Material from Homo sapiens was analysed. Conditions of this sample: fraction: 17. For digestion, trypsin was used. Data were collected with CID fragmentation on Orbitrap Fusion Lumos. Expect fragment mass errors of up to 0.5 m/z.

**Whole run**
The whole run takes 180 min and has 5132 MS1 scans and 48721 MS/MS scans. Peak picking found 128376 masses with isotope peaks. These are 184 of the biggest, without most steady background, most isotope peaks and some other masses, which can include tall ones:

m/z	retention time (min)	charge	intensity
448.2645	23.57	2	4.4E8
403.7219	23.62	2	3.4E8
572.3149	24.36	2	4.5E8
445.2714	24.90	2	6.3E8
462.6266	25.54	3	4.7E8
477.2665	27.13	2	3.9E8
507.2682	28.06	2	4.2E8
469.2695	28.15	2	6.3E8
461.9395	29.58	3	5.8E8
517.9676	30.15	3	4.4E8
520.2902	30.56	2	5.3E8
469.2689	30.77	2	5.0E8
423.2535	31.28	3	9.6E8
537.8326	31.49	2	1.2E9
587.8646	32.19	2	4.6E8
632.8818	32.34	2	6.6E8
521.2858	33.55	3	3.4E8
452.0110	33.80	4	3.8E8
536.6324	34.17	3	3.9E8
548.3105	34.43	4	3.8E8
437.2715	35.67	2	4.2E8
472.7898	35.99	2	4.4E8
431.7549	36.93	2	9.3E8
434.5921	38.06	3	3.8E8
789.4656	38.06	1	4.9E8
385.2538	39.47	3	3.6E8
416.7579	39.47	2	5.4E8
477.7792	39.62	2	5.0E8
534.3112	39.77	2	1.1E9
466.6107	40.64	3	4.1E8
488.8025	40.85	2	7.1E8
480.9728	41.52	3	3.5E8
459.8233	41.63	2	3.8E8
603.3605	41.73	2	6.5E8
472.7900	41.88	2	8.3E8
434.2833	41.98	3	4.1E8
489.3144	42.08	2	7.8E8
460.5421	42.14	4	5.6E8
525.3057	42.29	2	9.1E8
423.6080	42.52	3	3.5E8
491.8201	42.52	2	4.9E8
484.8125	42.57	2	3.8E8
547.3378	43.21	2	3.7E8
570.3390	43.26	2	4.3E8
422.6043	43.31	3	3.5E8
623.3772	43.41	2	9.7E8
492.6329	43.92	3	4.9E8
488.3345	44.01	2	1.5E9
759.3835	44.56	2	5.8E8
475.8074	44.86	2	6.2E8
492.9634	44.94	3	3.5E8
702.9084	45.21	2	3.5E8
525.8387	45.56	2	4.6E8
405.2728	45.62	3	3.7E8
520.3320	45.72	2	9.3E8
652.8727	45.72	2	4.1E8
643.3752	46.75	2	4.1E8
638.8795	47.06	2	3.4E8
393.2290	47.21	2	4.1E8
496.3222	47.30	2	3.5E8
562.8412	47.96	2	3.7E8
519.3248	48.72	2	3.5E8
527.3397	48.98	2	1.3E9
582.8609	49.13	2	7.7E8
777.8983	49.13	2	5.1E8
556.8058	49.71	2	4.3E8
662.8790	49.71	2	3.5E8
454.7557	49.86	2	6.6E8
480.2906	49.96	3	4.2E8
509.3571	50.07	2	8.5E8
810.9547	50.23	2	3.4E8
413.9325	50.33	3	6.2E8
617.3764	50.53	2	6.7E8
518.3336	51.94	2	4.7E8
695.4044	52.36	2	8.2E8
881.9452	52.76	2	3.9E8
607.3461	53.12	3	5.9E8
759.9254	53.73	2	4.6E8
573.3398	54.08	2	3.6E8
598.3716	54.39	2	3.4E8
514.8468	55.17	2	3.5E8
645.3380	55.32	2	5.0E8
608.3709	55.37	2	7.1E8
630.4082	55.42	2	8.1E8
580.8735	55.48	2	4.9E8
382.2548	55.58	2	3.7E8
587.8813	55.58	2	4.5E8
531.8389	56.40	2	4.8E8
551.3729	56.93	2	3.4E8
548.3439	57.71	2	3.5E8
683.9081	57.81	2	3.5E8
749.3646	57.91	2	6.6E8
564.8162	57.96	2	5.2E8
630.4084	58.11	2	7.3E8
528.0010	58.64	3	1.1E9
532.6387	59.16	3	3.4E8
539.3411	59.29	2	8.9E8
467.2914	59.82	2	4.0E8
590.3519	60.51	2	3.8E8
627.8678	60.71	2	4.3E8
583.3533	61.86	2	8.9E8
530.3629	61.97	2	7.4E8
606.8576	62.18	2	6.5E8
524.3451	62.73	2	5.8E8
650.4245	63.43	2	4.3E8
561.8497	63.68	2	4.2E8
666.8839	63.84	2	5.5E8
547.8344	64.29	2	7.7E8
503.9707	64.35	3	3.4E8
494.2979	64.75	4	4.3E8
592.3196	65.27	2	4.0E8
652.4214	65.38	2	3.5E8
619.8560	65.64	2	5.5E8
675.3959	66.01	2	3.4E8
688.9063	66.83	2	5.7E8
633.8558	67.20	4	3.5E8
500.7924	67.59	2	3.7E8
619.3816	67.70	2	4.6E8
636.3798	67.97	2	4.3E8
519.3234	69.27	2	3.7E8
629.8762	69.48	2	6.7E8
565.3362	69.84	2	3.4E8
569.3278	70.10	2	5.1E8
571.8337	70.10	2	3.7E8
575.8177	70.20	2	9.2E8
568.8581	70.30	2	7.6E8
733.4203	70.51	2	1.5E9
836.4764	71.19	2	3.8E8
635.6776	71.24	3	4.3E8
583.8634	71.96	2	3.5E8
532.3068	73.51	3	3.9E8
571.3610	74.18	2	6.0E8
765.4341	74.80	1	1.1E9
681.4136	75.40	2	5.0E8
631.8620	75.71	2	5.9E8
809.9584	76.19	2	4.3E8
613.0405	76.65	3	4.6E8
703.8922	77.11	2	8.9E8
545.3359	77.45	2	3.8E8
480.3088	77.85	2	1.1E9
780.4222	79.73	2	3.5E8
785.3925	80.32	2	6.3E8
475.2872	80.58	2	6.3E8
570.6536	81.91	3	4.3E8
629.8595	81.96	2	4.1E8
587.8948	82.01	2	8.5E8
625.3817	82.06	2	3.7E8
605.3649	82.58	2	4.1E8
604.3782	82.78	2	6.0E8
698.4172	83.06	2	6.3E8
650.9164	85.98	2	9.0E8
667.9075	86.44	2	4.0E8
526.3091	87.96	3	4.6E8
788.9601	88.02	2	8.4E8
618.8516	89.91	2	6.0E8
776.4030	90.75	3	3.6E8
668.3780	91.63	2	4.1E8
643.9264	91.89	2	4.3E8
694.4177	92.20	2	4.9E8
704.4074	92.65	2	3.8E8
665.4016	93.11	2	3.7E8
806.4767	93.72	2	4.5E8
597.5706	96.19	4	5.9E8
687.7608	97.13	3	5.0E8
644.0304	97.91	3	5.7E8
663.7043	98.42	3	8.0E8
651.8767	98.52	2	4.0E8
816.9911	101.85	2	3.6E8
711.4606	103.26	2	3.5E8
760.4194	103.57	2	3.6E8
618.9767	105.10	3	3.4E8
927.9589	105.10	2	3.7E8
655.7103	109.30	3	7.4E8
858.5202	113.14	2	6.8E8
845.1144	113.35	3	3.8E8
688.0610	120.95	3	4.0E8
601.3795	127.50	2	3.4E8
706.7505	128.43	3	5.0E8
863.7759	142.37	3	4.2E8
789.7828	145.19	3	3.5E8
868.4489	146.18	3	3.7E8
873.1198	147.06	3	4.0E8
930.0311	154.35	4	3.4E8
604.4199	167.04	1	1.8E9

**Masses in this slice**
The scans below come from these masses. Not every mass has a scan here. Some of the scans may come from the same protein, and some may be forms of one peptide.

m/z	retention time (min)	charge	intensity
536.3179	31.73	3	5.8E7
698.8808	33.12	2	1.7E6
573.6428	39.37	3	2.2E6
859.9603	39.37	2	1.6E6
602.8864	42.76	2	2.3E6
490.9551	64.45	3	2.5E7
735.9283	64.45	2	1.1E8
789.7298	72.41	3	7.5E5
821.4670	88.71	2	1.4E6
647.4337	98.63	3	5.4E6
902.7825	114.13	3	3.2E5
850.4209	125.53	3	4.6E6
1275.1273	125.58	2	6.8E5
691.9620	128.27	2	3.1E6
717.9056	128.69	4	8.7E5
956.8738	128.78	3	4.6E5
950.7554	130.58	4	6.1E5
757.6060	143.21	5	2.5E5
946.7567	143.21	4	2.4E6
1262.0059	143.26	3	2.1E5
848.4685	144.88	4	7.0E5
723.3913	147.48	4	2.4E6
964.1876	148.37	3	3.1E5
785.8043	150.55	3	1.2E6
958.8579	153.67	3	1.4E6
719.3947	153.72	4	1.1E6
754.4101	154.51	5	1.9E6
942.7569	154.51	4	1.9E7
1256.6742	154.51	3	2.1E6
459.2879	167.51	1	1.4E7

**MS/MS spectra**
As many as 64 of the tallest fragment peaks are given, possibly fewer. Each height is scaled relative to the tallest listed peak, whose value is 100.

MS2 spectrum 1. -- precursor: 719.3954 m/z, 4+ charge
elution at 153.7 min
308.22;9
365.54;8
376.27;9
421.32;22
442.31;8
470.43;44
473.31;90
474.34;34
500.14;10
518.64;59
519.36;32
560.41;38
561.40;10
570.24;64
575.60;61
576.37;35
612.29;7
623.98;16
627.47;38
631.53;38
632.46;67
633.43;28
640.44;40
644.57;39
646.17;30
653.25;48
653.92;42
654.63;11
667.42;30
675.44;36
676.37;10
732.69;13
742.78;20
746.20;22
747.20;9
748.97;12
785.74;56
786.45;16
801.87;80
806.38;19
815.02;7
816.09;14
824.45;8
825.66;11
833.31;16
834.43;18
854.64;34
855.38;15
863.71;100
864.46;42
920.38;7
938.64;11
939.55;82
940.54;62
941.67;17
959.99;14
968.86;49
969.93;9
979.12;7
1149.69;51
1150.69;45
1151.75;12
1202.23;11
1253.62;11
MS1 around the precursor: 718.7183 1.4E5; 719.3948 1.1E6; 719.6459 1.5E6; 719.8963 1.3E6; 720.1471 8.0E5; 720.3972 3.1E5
Peaks accounted for: {"376.27": "y1", "473.31": "y2", "474.34": "y2 13C", "519.36": "b3", "560.41": "y3", "561.40": "y3 13C", "623.98": "b10 2+", "632.46": "b4", "633.43": "b4 13C", "675.44": "y4", "676.37": "y4 13C", "785.74": "b13 2+", "806.38": "y5", "815.02": "y13 2+", "834.43": "b14 2+", "863.71": "y14 2+", "939.55": "b7", "940.54": "b7 13C", "968.86": "y16 2+ or b17-H2O 2+", "1149.69": "b9", "1150.69": "b9 13C"}
Putative peptide: [TMT6plex]-TSTLPPLPLPPLLPGDDDMDSPK[TMT6plex]
Confidence: very strong
Close rivals: nothing close

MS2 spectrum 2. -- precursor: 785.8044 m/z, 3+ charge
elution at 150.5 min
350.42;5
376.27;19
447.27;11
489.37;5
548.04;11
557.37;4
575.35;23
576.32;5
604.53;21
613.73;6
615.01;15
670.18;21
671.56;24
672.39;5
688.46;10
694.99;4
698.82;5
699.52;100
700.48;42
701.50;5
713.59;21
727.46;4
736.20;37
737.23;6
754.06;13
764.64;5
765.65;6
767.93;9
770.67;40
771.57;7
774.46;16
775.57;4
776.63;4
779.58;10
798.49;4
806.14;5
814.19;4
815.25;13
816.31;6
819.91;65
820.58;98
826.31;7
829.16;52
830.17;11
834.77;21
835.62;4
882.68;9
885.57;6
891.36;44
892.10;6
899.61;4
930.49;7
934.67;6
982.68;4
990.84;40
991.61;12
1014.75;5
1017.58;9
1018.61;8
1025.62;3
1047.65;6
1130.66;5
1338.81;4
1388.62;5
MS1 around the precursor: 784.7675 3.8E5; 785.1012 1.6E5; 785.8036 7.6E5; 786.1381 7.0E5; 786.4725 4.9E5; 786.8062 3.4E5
Peaks accounted for: {"376.27": "y1", "447.27": "y2", "548.04": "b9-H2O 2+", "575.35": "y3", "576.32": "y3 13C", "604.53": "b10-H2O 2+", "670.18": "b11 2+", "688.46": "y4", "713.59": "b12 2+", "770.67": "b13 2+", "798.49": "y5-H2O", "834.77": "b14 2+", "891.36": "b15 2+", "930.49": "y6", "990.84": "b17 2+", "1017.58": "y7", "1025.62": "b8", "1130.66": "y8", "1338.81": "b11"}
Putative peptide: [TMT6plex]-VEAALALQSLISNQIQAK[TMT6plex]
Confidence: strong
Close rivals: nothing close

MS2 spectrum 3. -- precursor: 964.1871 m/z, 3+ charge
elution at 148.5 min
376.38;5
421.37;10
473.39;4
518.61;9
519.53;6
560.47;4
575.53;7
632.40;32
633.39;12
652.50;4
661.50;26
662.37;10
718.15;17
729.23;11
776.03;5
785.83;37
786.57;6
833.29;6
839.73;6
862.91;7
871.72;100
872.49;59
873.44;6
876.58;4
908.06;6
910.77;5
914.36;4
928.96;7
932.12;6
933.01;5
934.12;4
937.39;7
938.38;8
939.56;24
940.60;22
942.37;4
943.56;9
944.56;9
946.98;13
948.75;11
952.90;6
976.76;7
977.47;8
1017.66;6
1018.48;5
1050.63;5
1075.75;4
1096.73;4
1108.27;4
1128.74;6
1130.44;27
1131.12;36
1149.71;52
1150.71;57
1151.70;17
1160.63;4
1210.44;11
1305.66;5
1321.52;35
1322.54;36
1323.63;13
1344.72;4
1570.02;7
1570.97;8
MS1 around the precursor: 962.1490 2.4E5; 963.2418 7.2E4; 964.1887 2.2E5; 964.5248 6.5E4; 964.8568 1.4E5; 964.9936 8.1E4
Relative to scan 1, the neutral mass is about 15.99 Da heavier. The peaks in common include that scan's b4, b7, b9, b13 2+, y1, y2 and y3. Moved by the same mass, divided by the ion's charge: that scan's y14 2+ to 871.72.
Peaks accounted for: {"376.38": "y1", "473.39": "y2", "560.47": "y3", "632.40": "b4", "633.39": "b4 13C", "661.50": "y10 2+", "718.15": "y11 2+", "729.23": "b12 2+", "785.83": "b13 2+", "871.72": "y14 2+", "937.39": "y6", "939.56": "b7", "976.76": "y16 2+", "977.47": "b17 2+", "1130.44": "y19 2+", "1149.71": "b9", "1321.52": "y10", "1322.54": "y10 13C", "1570.02": "b13", "1570.97": "b13 13C"}
Putative peptide: [TMT6plex]-TSTLPPLPLPPLLPGDDDM[Oxidation]DSPK[TMT6plex]
Confidence: very strong
Close rivals: nothing close

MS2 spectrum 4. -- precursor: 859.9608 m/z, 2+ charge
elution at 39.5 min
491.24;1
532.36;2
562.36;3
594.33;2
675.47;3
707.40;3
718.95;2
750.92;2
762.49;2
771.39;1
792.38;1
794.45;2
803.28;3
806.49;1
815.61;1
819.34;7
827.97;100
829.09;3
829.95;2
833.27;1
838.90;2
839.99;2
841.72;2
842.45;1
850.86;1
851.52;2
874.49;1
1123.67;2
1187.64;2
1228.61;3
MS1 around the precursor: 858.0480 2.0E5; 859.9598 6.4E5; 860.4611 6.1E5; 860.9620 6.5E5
Peaks accounted for: {"707.40": "b8 2+", "750.92": "b9 2+", "794.45": "b10 2+", "1187.64": "b6", "1228.61": "y9"}
Putative peptide: [TMT6plex]-NM[Oxidation]PNK[TMT6plex]QPESSL
Confidence: strong
Close rivals: nothing close

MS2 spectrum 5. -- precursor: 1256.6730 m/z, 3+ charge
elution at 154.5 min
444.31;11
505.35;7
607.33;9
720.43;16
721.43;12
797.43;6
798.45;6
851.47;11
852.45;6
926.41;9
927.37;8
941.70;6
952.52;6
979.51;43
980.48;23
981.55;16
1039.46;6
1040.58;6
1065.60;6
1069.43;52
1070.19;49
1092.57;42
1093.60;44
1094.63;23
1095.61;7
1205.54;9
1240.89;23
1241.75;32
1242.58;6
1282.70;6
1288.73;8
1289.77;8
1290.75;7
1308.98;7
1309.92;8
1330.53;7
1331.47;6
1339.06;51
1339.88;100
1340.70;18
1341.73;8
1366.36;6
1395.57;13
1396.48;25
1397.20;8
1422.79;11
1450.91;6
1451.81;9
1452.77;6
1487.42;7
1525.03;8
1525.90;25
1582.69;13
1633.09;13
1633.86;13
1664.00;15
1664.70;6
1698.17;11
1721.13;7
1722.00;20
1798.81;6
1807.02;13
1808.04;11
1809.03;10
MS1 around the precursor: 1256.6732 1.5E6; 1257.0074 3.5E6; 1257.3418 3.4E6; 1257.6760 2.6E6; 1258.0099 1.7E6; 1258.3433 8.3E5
Peaks accounted for: {"444.31": "b2", "505.35": "y2", "607.33": "b3", "720.43": "b4", "797.43": "y4", "851.47": "b5", "852.45": "b5 13C", "926.41": "y5", "941.70": "y11 2+", "979.51": "b6", "980.48": "b6 13C", "1039.46": "y6", "1069.43": "y14 2+", "1092.57": "b7", "1240.89": "y17 2+", "1288.73": "b9", "1289.77": "b9 13C", "1308.98": "b19 2+", "1339.06": "y19 2+", "1395.57": "y20 2+", "1525.03": "y22 2+"}
Putative peptide: [TMT6plex]-VDYIMQLPVPMDAALNK[TMT6plex]EELLEYEEK[TMT6plex]
Confidence: very strong
Close rivals: nothing close

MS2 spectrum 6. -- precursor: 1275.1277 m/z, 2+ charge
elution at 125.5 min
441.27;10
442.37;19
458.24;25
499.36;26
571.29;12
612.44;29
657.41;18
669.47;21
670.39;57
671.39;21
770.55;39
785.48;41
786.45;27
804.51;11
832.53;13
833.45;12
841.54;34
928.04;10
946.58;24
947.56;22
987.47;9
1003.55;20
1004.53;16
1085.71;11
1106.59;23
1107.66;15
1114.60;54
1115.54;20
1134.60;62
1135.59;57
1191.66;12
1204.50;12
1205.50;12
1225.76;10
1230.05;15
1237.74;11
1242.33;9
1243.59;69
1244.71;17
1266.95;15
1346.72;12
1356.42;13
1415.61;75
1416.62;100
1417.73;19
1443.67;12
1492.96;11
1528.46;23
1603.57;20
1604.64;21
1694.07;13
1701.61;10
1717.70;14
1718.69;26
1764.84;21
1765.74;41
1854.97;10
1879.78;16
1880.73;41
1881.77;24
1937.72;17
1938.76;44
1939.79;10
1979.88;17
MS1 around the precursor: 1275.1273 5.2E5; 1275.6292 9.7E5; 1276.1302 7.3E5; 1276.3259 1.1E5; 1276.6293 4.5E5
Peaks accounted for: {"441.27": "y3-NH3", "442.37": "b2", "458.24": "y3", "499.36": "b3", "571.29": "y4", "612.44": "b4", "669.47": "b5", "670.39": "y5", "671.39": "y5 13C", "785.48": "y6", "786.45": "y6 13C", "804.51": "a6", "832.53": "b6", "946.58": "b7", "987.47": "y8", "1003.55": "b8", "1004.53": "b8 13C", "1106.59": "a9", "1134.60": "b9", "1204.50": "y10", "1205.50": "y10 13C", "1415.61": "y12", "1603.57": "y14", "1604.64": "y14 13C", "1717.70": "y15", "1764.84": "b15", "1879.78": "b16", "1880.73": "y16", "1881.77": "y16 13C", "1937.72": "y17"}
Putative peptide: [TMT6plex]-IVGIGYNGMPNGC[Carbamidomethyl]SDDVLPWR
Confidence: very strong
Close rivals: nothing close

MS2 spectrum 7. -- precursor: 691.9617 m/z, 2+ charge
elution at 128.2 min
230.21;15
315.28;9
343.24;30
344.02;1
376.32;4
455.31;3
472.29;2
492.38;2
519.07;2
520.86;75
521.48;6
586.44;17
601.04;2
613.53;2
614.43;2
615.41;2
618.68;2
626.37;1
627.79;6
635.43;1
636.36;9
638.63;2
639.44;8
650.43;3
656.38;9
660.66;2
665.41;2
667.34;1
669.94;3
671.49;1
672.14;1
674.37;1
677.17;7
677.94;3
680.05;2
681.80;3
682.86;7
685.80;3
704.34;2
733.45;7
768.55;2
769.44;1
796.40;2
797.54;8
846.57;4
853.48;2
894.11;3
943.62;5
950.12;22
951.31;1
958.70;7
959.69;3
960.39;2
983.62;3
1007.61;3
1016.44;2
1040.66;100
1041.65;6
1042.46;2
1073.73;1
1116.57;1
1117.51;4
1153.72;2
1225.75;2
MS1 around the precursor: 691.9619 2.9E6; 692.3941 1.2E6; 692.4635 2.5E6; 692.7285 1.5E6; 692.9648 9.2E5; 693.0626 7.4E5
Peaks accounted for: {"315.28": "a1", "343.24": "b1", "376.32": "y1", "520.86": "y7 2+", "586.44": "y3", "650.43": "b4", "733.45": "y4", "797.54": "b5", "846.57": "y5", "943.62": "y6", "1007.61": "b7", "1040.66": "y7", "1041.65": "y7 13C"}
Putative peptide: [TMT6plex]-IPPLFPIK[TMT6plex]
Confidence: very strong
Close rivals: nothing close

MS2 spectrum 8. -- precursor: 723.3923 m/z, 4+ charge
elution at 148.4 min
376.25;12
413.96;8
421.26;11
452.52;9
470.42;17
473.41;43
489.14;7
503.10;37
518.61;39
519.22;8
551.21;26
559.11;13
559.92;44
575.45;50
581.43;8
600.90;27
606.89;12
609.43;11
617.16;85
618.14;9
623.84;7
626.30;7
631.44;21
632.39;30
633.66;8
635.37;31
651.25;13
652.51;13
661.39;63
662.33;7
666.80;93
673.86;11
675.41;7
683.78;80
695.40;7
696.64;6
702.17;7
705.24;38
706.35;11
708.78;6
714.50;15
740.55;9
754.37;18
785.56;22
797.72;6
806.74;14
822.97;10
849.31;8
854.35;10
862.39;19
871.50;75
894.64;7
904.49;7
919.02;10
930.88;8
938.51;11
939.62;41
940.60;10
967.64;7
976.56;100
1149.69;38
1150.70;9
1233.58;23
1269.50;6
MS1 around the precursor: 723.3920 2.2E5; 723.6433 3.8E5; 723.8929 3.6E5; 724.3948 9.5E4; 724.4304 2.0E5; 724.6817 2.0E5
The same neutral mass as scan 3, in a different charge state and at about the same time. Recurring here: that scan's b7, b9, b13 2+, y1, y2, y10 2+, y14 2+ and y16 2+.
Peaks accounted for: {"376.25": "y1", "470.42": "b7 2+", "473.41": "y2", "519.22": "b3", "623.84": "b10 2+", "632.39": "b4", "661.39": "y10 2+", "675.41": "y4", "708.78": "y11-H2O 2+", "785.56": "b13 2+", "822.97": "y13 2+", "862.39": "y14-H2O 2+ or b15 2+", "871.50": "y14 2+", "919.02": "y15-H2O 2+", "939.62": "b7", "940.60": "b7 13C", "967.64": "y16-H2O 2+", "976.56": "y16 2+", "1149.69": "b9", "1150.70": "b9 13C"}
Putative peptide: [TMT6plex]-TSTLPPLPLPPLLPGDDDM[Oxidation]DSPK[TMT6plex]
Confidence: strong
Close rivals: nothing close

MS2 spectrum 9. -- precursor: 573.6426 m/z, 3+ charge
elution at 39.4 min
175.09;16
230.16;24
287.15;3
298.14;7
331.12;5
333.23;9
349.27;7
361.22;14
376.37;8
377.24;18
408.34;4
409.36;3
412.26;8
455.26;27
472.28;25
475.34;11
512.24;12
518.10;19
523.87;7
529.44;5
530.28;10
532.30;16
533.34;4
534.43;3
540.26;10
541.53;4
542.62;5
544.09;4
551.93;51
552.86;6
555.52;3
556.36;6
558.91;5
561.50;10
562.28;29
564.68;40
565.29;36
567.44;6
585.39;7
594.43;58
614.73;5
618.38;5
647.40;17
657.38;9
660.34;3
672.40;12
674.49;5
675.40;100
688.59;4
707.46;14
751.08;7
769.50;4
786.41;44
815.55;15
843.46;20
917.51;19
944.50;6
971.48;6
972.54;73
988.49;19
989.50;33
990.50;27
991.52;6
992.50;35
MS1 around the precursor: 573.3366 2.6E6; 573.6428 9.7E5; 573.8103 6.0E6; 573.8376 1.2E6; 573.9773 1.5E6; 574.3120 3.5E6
Peaks accounted for: {"530.28": "b5 2+", "532.30": "y5", "533.34": "y5 13C", "594.43": "b6 2+", "660.34": "y6", "688.59": "y10 2+", "707.46": "b8 2+", "751.08": "b9 2+"}
Putative peptide: [TMT6plex]-NM[Oxidation]PNK[TMT6plex]QPESSL
Confidence: strong
Close rivals: nothing close

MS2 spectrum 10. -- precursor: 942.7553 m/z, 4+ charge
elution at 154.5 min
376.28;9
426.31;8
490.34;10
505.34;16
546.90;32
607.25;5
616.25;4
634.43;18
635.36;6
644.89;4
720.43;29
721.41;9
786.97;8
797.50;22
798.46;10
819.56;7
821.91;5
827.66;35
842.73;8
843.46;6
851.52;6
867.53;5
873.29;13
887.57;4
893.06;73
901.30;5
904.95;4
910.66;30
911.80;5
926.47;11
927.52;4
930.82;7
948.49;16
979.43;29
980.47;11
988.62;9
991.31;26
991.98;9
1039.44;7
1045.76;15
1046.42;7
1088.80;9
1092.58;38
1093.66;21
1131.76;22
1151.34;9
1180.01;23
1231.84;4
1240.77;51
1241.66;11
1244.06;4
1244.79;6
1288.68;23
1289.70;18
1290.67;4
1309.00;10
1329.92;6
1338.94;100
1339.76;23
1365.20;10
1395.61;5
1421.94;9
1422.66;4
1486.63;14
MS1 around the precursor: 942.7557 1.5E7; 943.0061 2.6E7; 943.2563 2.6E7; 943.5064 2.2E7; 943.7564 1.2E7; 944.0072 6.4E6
The same neutral mass as scan 5, at another charge and at about the same time. Recurring here: that scan's b9, b19 2+, y2, y4, y5, y6, y17 2+ and y19 2+.
Peaks accounted for: {"376.28": "y1", "426.31": "b2-H2O", "490.34": "b6 2+", "505.34": "y2", "546.90": "b7 2+", "607.25": "b3", "634.43": "y3", "635.36": "y3 13C", "644.89": "b9 2+", "720.43": "b4", "721.41": "b4 13C", "797.50": "y4", "798.46": "y4 13C", "827.66": "y17 3+", "851.52": "b5", "887.57": "b14 2+", "893.06": "y19 3+", "926.47": "y5", "927.52": "y5 13C", "979.43": "b6", "980.47": "b6 13C", "991.98": "b16-H2O 2+", "1039.44": "y6", "1092.58": "b7", "1093.66": "b7 13C", "1180.01": "b17 2+", "1231.84": "y17-H2O 2+", "1240.77": "y17 2+", "1244.06": "b18 2+", "1288.68": "b9", "1289.70": "b9 13C", "1309.00": "b19 2+", "1338.94": "y19 2+", "1365.20": "b20 2+", "1421.94": "b21 2+", "1486.63": "b22 2+"}
Putative peptide: [TMT6plex]-VDYIMQLPVPMDAALNK[TMT6plex]EELLEYEEK[TMT6plex]
Confidence: very strong
Close rivals: nothing close

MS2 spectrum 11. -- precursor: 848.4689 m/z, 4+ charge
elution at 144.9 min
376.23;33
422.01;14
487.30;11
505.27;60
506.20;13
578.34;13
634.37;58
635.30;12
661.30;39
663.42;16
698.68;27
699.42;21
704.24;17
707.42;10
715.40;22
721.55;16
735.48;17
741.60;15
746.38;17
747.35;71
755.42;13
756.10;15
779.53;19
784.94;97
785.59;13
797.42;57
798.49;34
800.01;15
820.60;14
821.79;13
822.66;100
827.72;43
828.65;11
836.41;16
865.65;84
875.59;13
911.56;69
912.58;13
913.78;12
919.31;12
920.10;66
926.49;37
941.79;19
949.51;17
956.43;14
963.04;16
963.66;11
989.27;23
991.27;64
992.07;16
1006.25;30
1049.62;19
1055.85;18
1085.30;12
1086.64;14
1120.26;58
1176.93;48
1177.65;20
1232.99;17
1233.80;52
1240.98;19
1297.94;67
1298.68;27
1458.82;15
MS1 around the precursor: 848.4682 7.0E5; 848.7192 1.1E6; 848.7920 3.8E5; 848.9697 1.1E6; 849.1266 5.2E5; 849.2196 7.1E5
Compared with scan 10, this peptide measures about 377.15 Da lighter. The peaks in common include that scan's y1, y2, y3, y4, y5, y17 2+ and y17 3+. Moved by the same mass, divided by the ion's charge: scan 10's b7 to 715.40 (b4 here), b9 to 911.56 (b6 here), b17 2+ to 991.27 (b14 2+ here), b18 2+ to 1055.85 (b15 2+ here), b19 2+ to 1120.26 (b16 2+ here).
Peaks accounted for: {"376.23": "y1", "487.30": "y2-H2O", "505.27": "y2", "506.20": "y2 13C", "634.37": "y3", "635.30": "y3 13C", "715.40": "b4", "746.38": "b12-H2O 2+", "755.42": "b12 2+", "797.42": "y4", "798.49": "y4 13C", "827.72": "y17 3+", "911.56": "b6", "912.58": "b6 13C", "926.49": "y5", "941.79": "y11 2+", "991.27": "b14 2+", "1055.85": "b15 2+", "1120.26": "b16 2+", "1176.93": "b17 2+", "1240.98": "y17 2+", "1297.94": "b19 2+"}
Putative peptide: [TMT6plex]-IMQLPVPMDAALNK[TMT6plex]EELLEYEEK[TMT6plex]
Confidence: very strong
Close rivals: nothing close

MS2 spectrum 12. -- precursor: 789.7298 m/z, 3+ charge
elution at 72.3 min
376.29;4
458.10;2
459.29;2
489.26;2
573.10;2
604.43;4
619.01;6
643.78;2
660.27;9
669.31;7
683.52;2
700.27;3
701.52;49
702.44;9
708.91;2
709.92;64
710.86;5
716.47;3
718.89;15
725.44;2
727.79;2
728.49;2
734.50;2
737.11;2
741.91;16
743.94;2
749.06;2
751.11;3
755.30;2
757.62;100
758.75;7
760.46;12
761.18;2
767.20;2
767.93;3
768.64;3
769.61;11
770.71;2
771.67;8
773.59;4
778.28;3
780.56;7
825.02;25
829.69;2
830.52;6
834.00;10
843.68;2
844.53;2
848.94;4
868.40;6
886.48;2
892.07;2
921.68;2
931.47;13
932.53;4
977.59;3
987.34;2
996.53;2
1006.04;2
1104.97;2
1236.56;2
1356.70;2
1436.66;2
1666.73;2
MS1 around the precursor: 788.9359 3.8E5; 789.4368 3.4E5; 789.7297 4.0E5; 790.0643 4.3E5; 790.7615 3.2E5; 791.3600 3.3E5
Peaks accounted for: {"376.29": "y1", "604.43": "y3", "619.01": "b8 2+", "660.27": "b9-H2O 2+", "669.31": "b9 2+", "701.52": "y4", "702.44": "y4 13C", "709.92": "b10-H2O 2+", "716.47": "b4", "718.89": "b10 2+", "760.46": "b11-H2O 2+", "769.61": "b11 2+", "825.02": "b12-H2O 2+", "830.52": "y5", "834.00": "b12 2+", "931.47": "y6", "932.53": "y6 13C", "977.59": "b6", "996.53": "b15 2+", "1236.56": "b8", "1436.66": "b10", "1666.73": "b12"}
Putative peptide: [TMT6plex]-TQC[Carbamidomethyl]PTC[Carbamidomethyl]C[Carbamidomethyl]VTVTEPDLK[TMT6plex]
Confidence: very strong
Close rivals: nothing close

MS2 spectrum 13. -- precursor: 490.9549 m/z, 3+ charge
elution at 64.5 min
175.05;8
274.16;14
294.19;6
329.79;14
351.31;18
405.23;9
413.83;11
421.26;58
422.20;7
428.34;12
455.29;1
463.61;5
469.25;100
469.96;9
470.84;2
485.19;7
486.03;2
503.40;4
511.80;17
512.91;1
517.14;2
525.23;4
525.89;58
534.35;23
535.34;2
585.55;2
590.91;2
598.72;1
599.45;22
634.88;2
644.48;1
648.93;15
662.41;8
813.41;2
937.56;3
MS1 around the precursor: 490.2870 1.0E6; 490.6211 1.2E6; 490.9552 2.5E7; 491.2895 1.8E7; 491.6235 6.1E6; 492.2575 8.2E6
Peaks accounted for: {"175.05": "y1", "274.16": "y2", "294.19": "b1 2+", "329.79": "b2 2+", "405.23": "b3 2+", "421.26": "y3", "422.20": "y3 13C", "469.25": "b4 2+", "485.19": "p-H2O 3+", "525.89": "b5 2+", "534.35": "y4", "535.34": "y4 13C", "599.45": "b6 2+", "648.93": "b7 2+", "662.41": "y5", "813.41": "y6", "937.56": "b4"}
Putative peptide: [TMT6plex]-K[TMT6plex]AC[Trioxidation]QIFVR
Confidence: strong
Close rivals: nothing close

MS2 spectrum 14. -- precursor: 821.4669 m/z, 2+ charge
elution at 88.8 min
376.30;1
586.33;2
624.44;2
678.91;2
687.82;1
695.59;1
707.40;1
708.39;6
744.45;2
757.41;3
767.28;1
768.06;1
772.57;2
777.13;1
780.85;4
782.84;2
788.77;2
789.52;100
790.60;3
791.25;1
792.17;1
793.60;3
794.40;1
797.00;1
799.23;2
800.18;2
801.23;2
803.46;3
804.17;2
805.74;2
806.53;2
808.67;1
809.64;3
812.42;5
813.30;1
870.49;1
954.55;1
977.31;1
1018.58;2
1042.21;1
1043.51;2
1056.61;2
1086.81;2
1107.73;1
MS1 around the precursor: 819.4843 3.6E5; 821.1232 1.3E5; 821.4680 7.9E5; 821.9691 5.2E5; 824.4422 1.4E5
Peaks accounted for: {"586.33": "b3", "624.44": "y3", "744.45": "a5", "772.57": "b5", "812.42": "p-H2O 2+"}
Putative peptide: [TMT6plex]-LNESVM[Oxidation]VFTK[TMT6plex]
Confidence: strong
Close rivals: nothing close

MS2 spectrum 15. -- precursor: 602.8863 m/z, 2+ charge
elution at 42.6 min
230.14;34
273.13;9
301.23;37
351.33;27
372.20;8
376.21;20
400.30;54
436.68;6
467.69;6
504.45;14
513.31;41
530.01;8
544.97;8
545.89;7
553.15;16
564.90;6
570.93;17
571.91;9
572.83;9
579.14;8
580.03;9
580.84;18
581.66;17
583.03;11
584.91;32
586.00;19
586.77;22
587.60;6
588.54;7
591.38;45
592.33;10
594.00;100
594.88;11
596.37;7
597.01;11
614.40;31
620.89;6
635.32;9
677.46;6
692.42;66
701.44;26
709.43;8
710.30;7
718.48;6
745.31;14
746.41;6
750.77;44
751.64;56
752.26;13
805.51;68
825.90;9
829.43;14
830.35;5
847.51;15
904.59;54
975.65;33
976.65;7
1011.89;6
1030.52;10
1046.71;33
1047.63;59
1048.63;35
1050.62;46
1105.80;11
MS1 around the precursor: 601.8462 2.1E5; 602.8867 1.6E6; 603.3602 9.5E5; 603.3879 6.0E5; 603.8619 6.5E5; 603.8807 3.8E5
Peaks accounted for: {"273.13": "a1", "301.23": "b1", "372.20": "a2", "376.21": "y1", "400.30": "b2", "504.45": "y2", "513.31": "b3", "591.38": "y3", "592.33": "y3 13C", "594.00": "p-H2O 2+", "596.37": "b4-H2O", "614.40": "b4", "692.42": "y4", "701.44": "b5", "805.51": "y5", "829.43": "b6", "830.35": "b6 13C", "904.59": "y6"}
Putative peptide: [TMT6plex]-AVLTSQK[TMT6plex]
Confidence: very strong
Close rivals: nothing close

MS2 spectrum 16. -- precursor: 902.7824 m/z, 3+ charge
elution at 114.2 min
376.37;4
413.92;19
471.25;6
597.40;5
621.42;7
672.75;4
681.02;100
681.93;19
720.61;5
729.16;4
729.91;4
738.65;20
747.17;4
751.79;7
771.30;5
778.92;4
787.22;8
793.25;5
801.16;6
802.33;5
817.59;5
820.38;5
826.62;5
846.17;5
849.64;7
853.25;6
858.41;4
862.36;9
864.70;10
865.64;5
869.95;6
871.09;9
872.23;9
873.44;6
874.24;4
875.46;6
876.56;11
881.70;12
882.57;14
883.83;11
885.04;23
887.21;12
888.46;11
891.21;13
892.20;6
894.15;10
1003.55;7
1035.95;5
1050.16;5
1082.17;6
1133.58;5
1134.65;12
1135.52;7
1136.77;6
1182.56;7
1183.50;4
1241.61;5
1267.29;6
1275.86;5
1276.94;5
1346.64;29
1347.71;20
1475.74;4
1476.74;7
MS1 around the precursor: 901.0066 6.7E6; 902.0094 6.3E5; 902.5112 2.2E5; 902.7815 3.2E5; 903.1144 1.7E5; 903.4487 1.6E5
Peaks accounted for: {"413.92": "y6 2+", "597.40": "y4-NH3", "681.02": "y11 2+", "738.65": "y12 2+", "787.22": "y13 2+", "826.62": "y6", "883.83": "b15 2+", "1003.55": "b8", "1134.65": "b9", "1135.52": "b9 13C", "1182.56": "y21 2+", "1346.64": "b11", "1347.71": "b11 13C", "1475.74": "y12"}
Putative peptide: [TMT6plex]-IVGIGYNGMPN[Deamidated]GC[Carbamidomethyl]SDDVLPWRR
Confidence: strong
Close rivals: nothing close

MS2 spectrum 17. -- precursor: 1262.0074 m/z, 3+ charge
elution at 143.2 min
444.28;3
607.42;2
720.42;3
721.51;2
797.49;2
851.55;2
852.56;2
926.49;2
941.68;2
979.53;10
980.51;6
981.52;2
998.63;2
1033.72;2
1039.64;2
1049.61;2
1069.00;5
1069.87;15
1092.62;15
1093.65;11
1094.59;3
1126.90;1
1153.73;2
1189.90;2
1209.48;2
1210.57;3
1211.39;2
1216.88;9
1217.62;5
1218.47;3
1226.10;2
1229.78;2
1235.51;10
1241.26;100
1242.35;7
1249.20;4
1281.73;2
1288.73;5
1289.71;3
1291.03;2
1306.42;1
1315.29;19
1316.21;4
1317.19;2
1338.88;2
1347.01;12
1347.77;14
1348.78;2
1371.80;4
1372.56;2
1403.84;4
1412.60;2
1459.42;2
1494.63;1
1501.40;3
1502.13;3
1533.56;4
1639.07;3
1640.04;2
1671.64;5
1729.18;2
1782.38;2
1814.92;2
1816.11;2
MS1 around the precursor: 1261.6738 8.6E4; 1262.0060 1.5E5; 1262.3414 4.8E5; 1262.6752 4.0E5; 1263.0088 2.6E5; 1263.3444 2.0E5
Compared with scan 5, the neutral mass is about 16.00 Da heavier. The peaks in common include that scan's b3, b4, b6, b7, b9, y4, y5 and y14 2+. Moved by the same mass, divided by the ion's charge: scan 5's y19 2+ to 1347.01.
Peaks accounted for: {"444.28": "b2", "607.42": "b3", "720.42": "b4", "721.51": "b4 13C", "797.49": "y4", "926.49": "y5", "979.53": "b6", "980.51": "b6 13C", "1033.72": "y13 2+", "1069.00": "y14 2+", "1092.62": "b7", "1093.65": "b7 13C", "1281.73": "y8", "1288.73": "b9", "1289.71": "b9 13C", "1347.01": "y19 2+"}
Putative peptide: [TMT6plex]-VDYIMQLPVPM[Oxidation]DAALNK[TMT6plex]EELLEYEEK[TMT6plex]
Confidence: very strong
Close rivals: nothing close

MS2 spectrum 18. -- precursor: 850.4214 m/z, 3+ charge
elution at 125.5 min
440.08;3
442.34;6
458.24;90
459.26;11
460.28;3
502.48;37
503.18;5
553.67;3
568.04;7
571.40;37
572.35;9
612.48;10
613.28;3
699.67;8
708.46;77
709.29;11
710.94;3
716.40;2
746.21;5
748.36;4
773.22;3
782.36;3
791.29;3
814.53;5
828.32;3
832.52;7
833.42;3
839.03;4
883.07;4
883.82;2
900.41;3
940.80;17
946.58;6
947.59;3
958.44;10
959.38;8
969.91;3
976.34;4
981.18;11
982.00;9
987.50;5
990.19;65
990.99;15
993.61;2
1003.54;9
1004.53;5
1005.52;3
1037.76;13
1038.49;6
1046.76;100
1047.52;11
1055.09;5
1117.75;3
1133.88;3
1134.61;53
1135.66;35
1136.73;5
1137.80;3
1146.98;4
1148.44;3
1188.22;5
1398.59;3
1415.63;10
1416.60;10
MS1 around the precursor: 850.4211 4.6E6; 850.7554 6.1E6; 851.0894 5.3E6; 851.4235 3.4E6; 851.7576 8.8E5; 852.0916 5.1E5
Same neutral mass as scan 6, at another charge and at about the same time. The peaks in common include that scan's b6, b7, b8, b9, y3, y4, y8 and y12.
Peaks accounted for: {"442.34": "b2", "458.24": "y3", "459.26": "y3 13C", "502.48": "b8 2+", "571.40": "y4", "572.35": "y4 13C", "612.48": "b4", "708.46": "y12 2+", "814.53": "b6-H2O", "832.52": "b6", "833.42": "b6 13C", "883.07": "b15 2+", "900.41": "y7", "940.80": "y16 2+ or b16 2+", "946.58": "b7", "947.59": "b7 13C", "981.18": "b17-H2O 2+", "987.50": "y8", "990.19": "b17 2+", "1003.54": "b8", "1004.53": "b8 13C", "1037.76": "b18-H2O 2+", "1046.76": "b18 2+", "1134.61": "b9", "1135.66": "b9 13C", "1188.22": "b20 2+", "1398.59": "y12-NH3", "1415.63": "y12", "1416.60": "y12 13C"}
Putative peptide: [TMT6plex]-IVGIGYNGMPNGC[Carbamidomethyl]SDDVLPWR
Confidence: very strong
Close rivals: nothing close

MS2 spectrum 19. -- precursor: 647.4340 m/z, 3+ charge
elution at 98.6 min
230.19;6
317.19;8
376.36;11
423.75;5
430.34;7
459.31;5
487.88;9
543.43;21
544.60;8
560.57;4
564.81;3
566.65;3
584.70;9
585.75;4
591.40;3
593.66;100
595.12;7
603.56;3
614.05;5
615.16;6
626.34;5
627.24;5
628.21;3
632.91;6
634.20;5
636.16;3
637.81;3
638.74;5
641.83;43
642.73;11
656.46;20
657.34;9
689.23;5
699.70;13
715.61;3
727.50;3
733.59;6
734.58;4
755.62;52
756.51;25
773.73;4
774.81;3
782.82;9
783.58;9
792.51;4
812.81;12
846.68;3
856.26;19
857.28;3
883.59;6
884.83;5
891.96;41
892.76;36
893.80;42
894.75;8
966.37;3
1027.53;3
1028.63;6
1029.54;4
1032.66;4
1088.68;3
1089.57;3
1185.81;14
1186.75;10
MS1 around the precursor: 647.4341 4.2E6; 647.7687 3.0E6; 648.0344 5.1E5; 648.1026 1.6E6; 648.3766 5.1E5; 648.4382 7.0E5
Peaks accounted for: {"317.19": "b1", "376.36": "y1", "430.34": "b2", "487.88": "y5 2+", "543.43": "b3", "544.60": "b3 13C", "593.66": "y7 2+", "641.83": "p-H2O 3+", "656.46": "b4", "657.34": "b4 13C", "699.70": "y9 2+", "715.61": "y2-H2O", "733.59": "y2", "755.62": "b5", "756.51": "b5 13C", "782.82": "b11 2+", "812.81": "y11 2+", "846.68": "y3", "1088.68": "y6", "1089.57": "y6 13C", "1185.81": "y7", "1186.75": "y7 13C"}
Putative peptide: [TMT6plex]-SLLLVPNGALK[TMT6plex]K[TMT6plex]
Confidence: very strong
Close rivals: nothing close

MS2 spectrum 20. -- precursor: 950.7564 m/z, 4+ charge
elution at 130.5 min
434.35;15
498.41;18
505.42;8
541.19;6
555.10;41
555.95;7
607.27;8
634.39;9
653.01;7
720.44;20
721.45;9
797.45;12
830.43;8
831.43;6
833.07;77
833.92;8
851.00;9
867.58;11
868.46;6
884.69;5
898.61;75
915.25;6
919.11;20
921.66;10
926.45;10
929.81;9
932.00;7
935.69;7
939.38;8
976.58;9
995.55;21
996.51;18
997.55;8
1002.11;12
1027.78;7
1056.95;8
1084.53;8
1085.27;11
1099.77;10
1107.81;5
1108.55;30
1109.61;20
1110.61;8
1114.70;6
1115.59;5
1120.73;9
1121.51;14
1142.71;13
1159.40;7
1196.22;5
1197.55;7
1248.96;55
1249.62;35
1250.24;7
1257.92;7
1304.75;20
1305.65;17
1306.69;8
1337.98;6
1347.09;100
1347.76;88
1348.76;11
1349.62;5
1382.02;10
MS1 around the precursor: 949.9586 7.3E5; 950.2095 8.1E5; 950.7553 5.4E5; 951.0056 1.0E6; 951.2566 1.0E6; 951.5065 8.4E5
Against scan 17, this peptide measures about 16.00 Da heavier. Shared peaks include that scan's b3, b4, y4, y5 and y19 2+. Moved by the same mass: that scan's b6 to 995.55, b7 to 1108.55, b9 to 1304.75.
Peaks accounted for: {"434.35": "b5 2+", "498.41": "b6 2+", "505.42": "y2", "555.10": "b7 2+", "607.27": "b3", "634.39": "y3", "720.44": "b4", "721.45": "b4 13C", "797.45": "y4", "833.07": "y17 3+", "867.58": "b5", "868.46": "b5 13C", "884.69": "y10 2+", "898.61": "y19 3+", "926.45": "y5", "995.55": "b6", "1108.55": "b7", "1109.61": "b7 13C", "1248.96": "y17 2+", "1304.75": "b9", "1305.65": "b9 13C", "1347.09": "y19 2+"}
Putative peptide: [TMT6plex]-VDYIM[Oxidation]QLPVPM[Oxidation]DAALNK[TMT6plex]EELLEYEEK[TMT6plex]
Confidence: strong
Close rivals: nothing close

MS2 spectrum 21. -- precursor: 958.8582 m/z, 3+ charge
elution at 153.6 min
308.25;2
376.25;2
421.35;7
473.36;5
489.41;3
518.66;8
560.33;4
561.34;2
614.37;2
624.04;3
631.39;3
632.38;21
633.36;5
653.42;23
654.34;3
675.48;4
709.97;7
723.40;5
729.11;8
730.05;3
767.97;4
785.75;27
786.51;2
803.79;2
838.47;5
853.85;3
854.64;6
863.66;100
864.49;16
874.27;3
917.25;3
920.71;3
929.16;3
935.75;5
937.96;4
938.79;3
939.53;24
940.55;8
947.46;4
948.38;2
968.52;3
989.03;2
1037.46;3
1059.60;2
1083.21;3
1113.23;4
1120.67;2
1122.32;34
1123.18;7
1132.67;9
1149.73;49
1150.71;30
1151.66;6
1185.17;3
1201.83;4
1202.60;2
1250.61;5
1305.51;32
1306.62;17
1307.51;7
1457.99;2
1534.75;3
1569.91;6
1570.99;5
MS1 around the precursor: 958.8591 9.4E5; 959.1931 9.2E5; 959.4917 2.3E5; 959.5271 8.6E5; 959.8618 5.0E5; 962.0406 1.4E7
Same neutral mass as scan 1, in a different charge state and at about the same time. The peaks in common include scan 1's b7, b9, b13 2+, y1, y2, y3, y4 and y14 2+.
Peaks accounted for: {"376.25": "y1", "473.36": "y2", "518.66": "y7 2+", "560.33": "y3", "614.37": "b4-H2O", "632.38": "b4", "633.36": "b4 13C", "653.42": "y10 2+", "675.48": "y4", "709.97": "y11 2+", "729.11": "b12 2+", "785.75": "b13 2+", "863.66": "y14 2+", "939.53": "b7", "940.55": "b7 13C", "1122.32": "y19 2+", "1132.67": "b9-NH3", "1149.73": "b9", "1150.71": "b9 13C", "1305.51": "y10", "1306.62": "y10 13C", "1569.91": "b13", "1570.99": "b13 13C"}
Putative peptide: [TMT6plex]-TSTLPPLPLPPLLPGDDDMDSPK[TMT6plex]
Confidence: very strong
Close rivals: nothing close

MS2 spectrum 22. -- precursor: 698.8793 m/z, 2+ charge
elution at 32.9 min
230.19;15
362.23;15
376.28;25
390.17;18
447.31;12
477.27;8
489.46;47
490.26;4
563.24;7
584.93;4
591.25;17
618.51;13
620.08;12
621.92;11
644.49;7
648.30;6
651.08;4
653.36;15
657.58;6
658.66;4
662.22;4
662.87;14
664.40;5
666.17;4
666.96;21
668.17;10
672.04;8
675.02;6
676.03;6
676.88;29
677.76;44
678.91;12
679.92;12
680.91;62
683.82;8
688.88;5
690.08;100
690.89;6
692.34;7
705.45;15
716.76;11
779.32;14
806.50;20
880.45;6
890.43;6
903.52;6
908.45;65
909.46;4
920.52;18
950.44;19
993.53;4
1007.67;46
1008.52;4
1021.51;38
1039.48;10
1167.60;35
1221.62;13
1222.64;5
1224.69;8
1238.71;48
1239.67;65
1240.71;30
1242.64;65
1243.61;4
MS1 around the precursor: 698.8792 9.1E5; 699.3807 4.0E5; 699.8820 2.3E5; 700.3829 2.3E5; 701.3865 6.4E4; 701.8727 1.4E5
Peaks accounted for: {"362.23": "a1", "376.28": "y1", "390.17": "b1", "477.27": "b2", "489.46": "y2", "490.26": "y2 13C", "563.24": "a3", "591.25": "b3", "618.51": "y3", "664.40": "a4", "690.08": "p-H2O 2+", "692.34": "b4", "705.45": "y4", "779.32": "b5", "806.50": "y5", "880.45": "a6", "890.43": "b6-H2O", "903.52": "y6-NH3", "908.45": "b6", "909.46": "b6 13C", "920.52": "y6", "993.53": "a7", "1007.67": "y7", "1008.52": "y7 13C", "1021.51": "b7"}
Putative peptide: [TMT6plex]-C[Carbamidomethyl]SNTSELK[TMT6plex]
Confidence: very strong
Close rivals: nothing close

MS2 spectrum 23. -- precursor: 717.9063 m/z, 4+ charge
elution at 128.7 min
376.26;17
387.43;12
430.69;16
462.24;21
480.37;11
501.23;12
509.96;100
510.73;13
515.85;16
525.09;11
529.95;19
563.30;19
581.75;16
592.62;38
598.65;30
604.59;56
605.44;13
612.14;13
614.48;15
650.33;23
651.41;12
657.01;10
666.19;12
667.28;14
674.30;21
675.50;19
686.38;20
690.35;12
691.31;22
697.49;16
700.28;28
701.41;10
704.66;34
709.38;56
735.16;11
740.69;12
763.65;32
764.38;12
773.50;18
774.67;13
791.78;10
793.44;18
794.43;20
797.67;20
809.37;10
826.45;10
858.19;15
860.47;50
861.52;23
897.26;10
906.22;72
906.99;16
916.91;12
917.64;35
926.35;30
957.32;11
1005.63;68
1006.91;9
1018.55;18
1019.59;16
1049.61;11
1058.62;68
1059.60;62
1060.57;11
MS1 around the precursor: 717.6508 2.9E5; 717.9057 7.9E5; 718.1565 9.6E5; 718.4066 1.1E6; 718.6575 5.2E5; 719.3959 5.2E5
Peaks accounted for: {"462.24": "y4", "509.96": "y10 2+", "563.30": "y5", "650.33": "y6", "651.41": "y6 13C", "674.30": "b4", "763.65": "b13-H2O 2+ or y7", "773.50": "b5", "860.47": "b6", "861.52": "b6 13C", "906.22": "y18 2+", "1018.55": "y10", "1058.62": "b8"}
Putative peptide: [TMT6plex]-TPVFVSPTPPPPPPPLPSALSTSSLR
Confidence: strong
Close rivals: nothing close

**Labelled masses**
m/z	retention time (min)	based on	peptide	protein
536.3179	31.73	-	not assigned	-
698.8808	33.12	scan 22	[TMT6plex]-C[Carbamidomethyl]SNTSELK[TMT6plex]	BRCA1
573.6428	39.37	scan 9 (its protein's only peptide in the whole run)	[TMT6plex]-NM[Oxidation]PNK[TMT6plex]QPESSL	SLC30A1 (rests on one peptide)
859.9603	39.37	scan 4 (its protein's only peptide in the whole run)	[TMT6plex]-NM[Oxidation]PNK[TMT6plex]QPESSL	SLC30A1 (rests on one peptide)
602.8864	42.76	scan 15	[TMT6plex]-AVLTSQK[TMT6plex]	BRCA1
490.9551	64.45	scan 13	[TMT6plex]-K[TMT6plex]AC[Trioxidation]QIFVR	HNRNPM
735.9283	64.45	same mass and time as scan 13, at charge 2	[TMT6plex]-K[TMT6plex]AC[Trioxidation]QIFVR	HNRNPM
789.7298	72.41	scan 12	[TMT6plex]-TQC[Carbamidomethyl]PTC[Carbamidomethyl]C[Carbamidomethyl]VTVTEPDLK[TMT6plex]	RAD18
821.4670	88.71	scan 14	[TMT6plex]-LNESVM[Oxidation]VFTK[TMT6plex]	RAD18
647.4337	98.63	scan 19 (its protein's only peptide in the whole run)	[TMT6plex]-SLLLVPNGALK[TMT6plex]K[TMT6plex]	COMMD7 (rests on one peptide)
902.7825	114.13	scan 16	[TMT6plex]-IVGIGYNGMPN[Deamidated]GC[Carbamidomethyl]SDDVLPWRR	DCTD
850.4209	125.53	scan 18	[TMT6plex]-IVGIGYNGMPNGC[Carbamidomethyl]SDDVLPWR	DCTD
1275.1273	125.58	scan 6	[TMT6plex]-IVGIGYNGMPNGC[Carbamidomethyl]SDDVLPWR	DCTD
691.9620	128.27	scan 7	[TMT6plex]-IPPLFPIK[TMT6plex]	BRCA1
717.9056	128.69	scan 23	[TMT6plex]-TPVFVSPTPPPPPPPLPSALSTSSLR	WASF1
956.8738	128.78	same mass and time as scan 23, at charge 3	[TMT6plex]-TPVFVSPTPPPPPPPLPSALSTSSLR	WASF1
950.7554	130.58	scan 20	[TMT6plex]-VDYIM[Oxidation]QLPVPM[Oxidation]DAALNK[TMT6plex]EELLEYEEK[TMT6plex]	USP5
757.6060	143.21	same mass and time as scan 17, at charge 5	[TMT6plex]-VDYIMQLPVPM[Oxidation]DAALNK[TMT6plex]EELLEYEEK[TMT6plex]	USP5
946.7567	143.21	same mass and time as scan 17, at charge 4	[TMT6plex]-VDYIMQLPVPM[Oxidation]DAALNK[TMT6plex]EELLEYEEK[TMT6plex]	USP5
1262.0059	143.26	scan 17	[TMT6plex]-VDYIMQLPVPM[Oxidation]DAALNK[TMT6plex]EELLEYEEK[TMT6plex]	USP5
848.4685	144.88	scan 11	[TMT6plex]-IMQLPVPMDAALNK[TMT6plex]EELLEYEEK[TMT6plex]	USP5
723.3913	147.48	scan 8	[TMT6plex]-TSTLPPLPLPPLLPGDDDM[Oxidation]DSPK[TMT6plex]	CDK12
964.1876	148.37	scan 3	[TMT6plex]-TSTLPPLPLPPLLPGDDDM[Oxidation]DSPK[TMT6plex]	CDK12
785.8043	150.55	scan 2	[TMT6plex]-VEAALALQSLISNQIQAK[TMT6plex]	IPO8
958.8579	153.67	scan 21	[TMT6plex]-TSTLPPLPLPPLLPGDDDMDSPK[TMT6plex]	CDK12
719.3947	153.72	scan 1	[TMT6plex]-TSTLPPLPLPPLLPGDDDMDSPK[TMT6plex]	CDK12
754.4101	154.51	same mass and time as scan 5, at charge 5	[TMT6plex]-VDYIMQLPVPMDAALNK[TMT6plex]EELLEYEEK[TMT6plex]	USP5
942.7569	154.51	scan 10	[TMT6plex]-VDYIMQLPVPMDAALNK[TMT6plex]EELLEYEEK[TMT6plex]	USP5
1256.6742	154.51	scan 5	[TMT6plex]-VDYIMQLPVPMDAALNK[TMT6plex]EELLEYEEK[TMT6plex]	USP5
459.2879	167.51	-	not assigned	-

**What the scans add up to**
- Scans 5, 10, 11, 17 and 20: 2 peptides of Ubiquitin carboxyl-terminal hydrolase 5 (USP5, P45974). These scans cover residues 483-508 of its 858 residues.
- Scans 6, 16 and 18: 2 peptides of Deoxycytidylate deaminase (DCTD, P32321). These scans cover residues 48-69 of its 178 residues.
- Scans 7, 15 and 22: 3 peptides of Breast cancer type 1 susceptibility protein (BRCA1, P38398). These scans cover residues 712-719, 980-987 and 1453-1459 of its 1863 residues.
- Scans 12 and 14: 2 peptides of E3 ubiquitin-protein ligase RAD18 (RAD18, Q9NS91). These scans cover residues 58-73 and 319-328 of its 495 residues.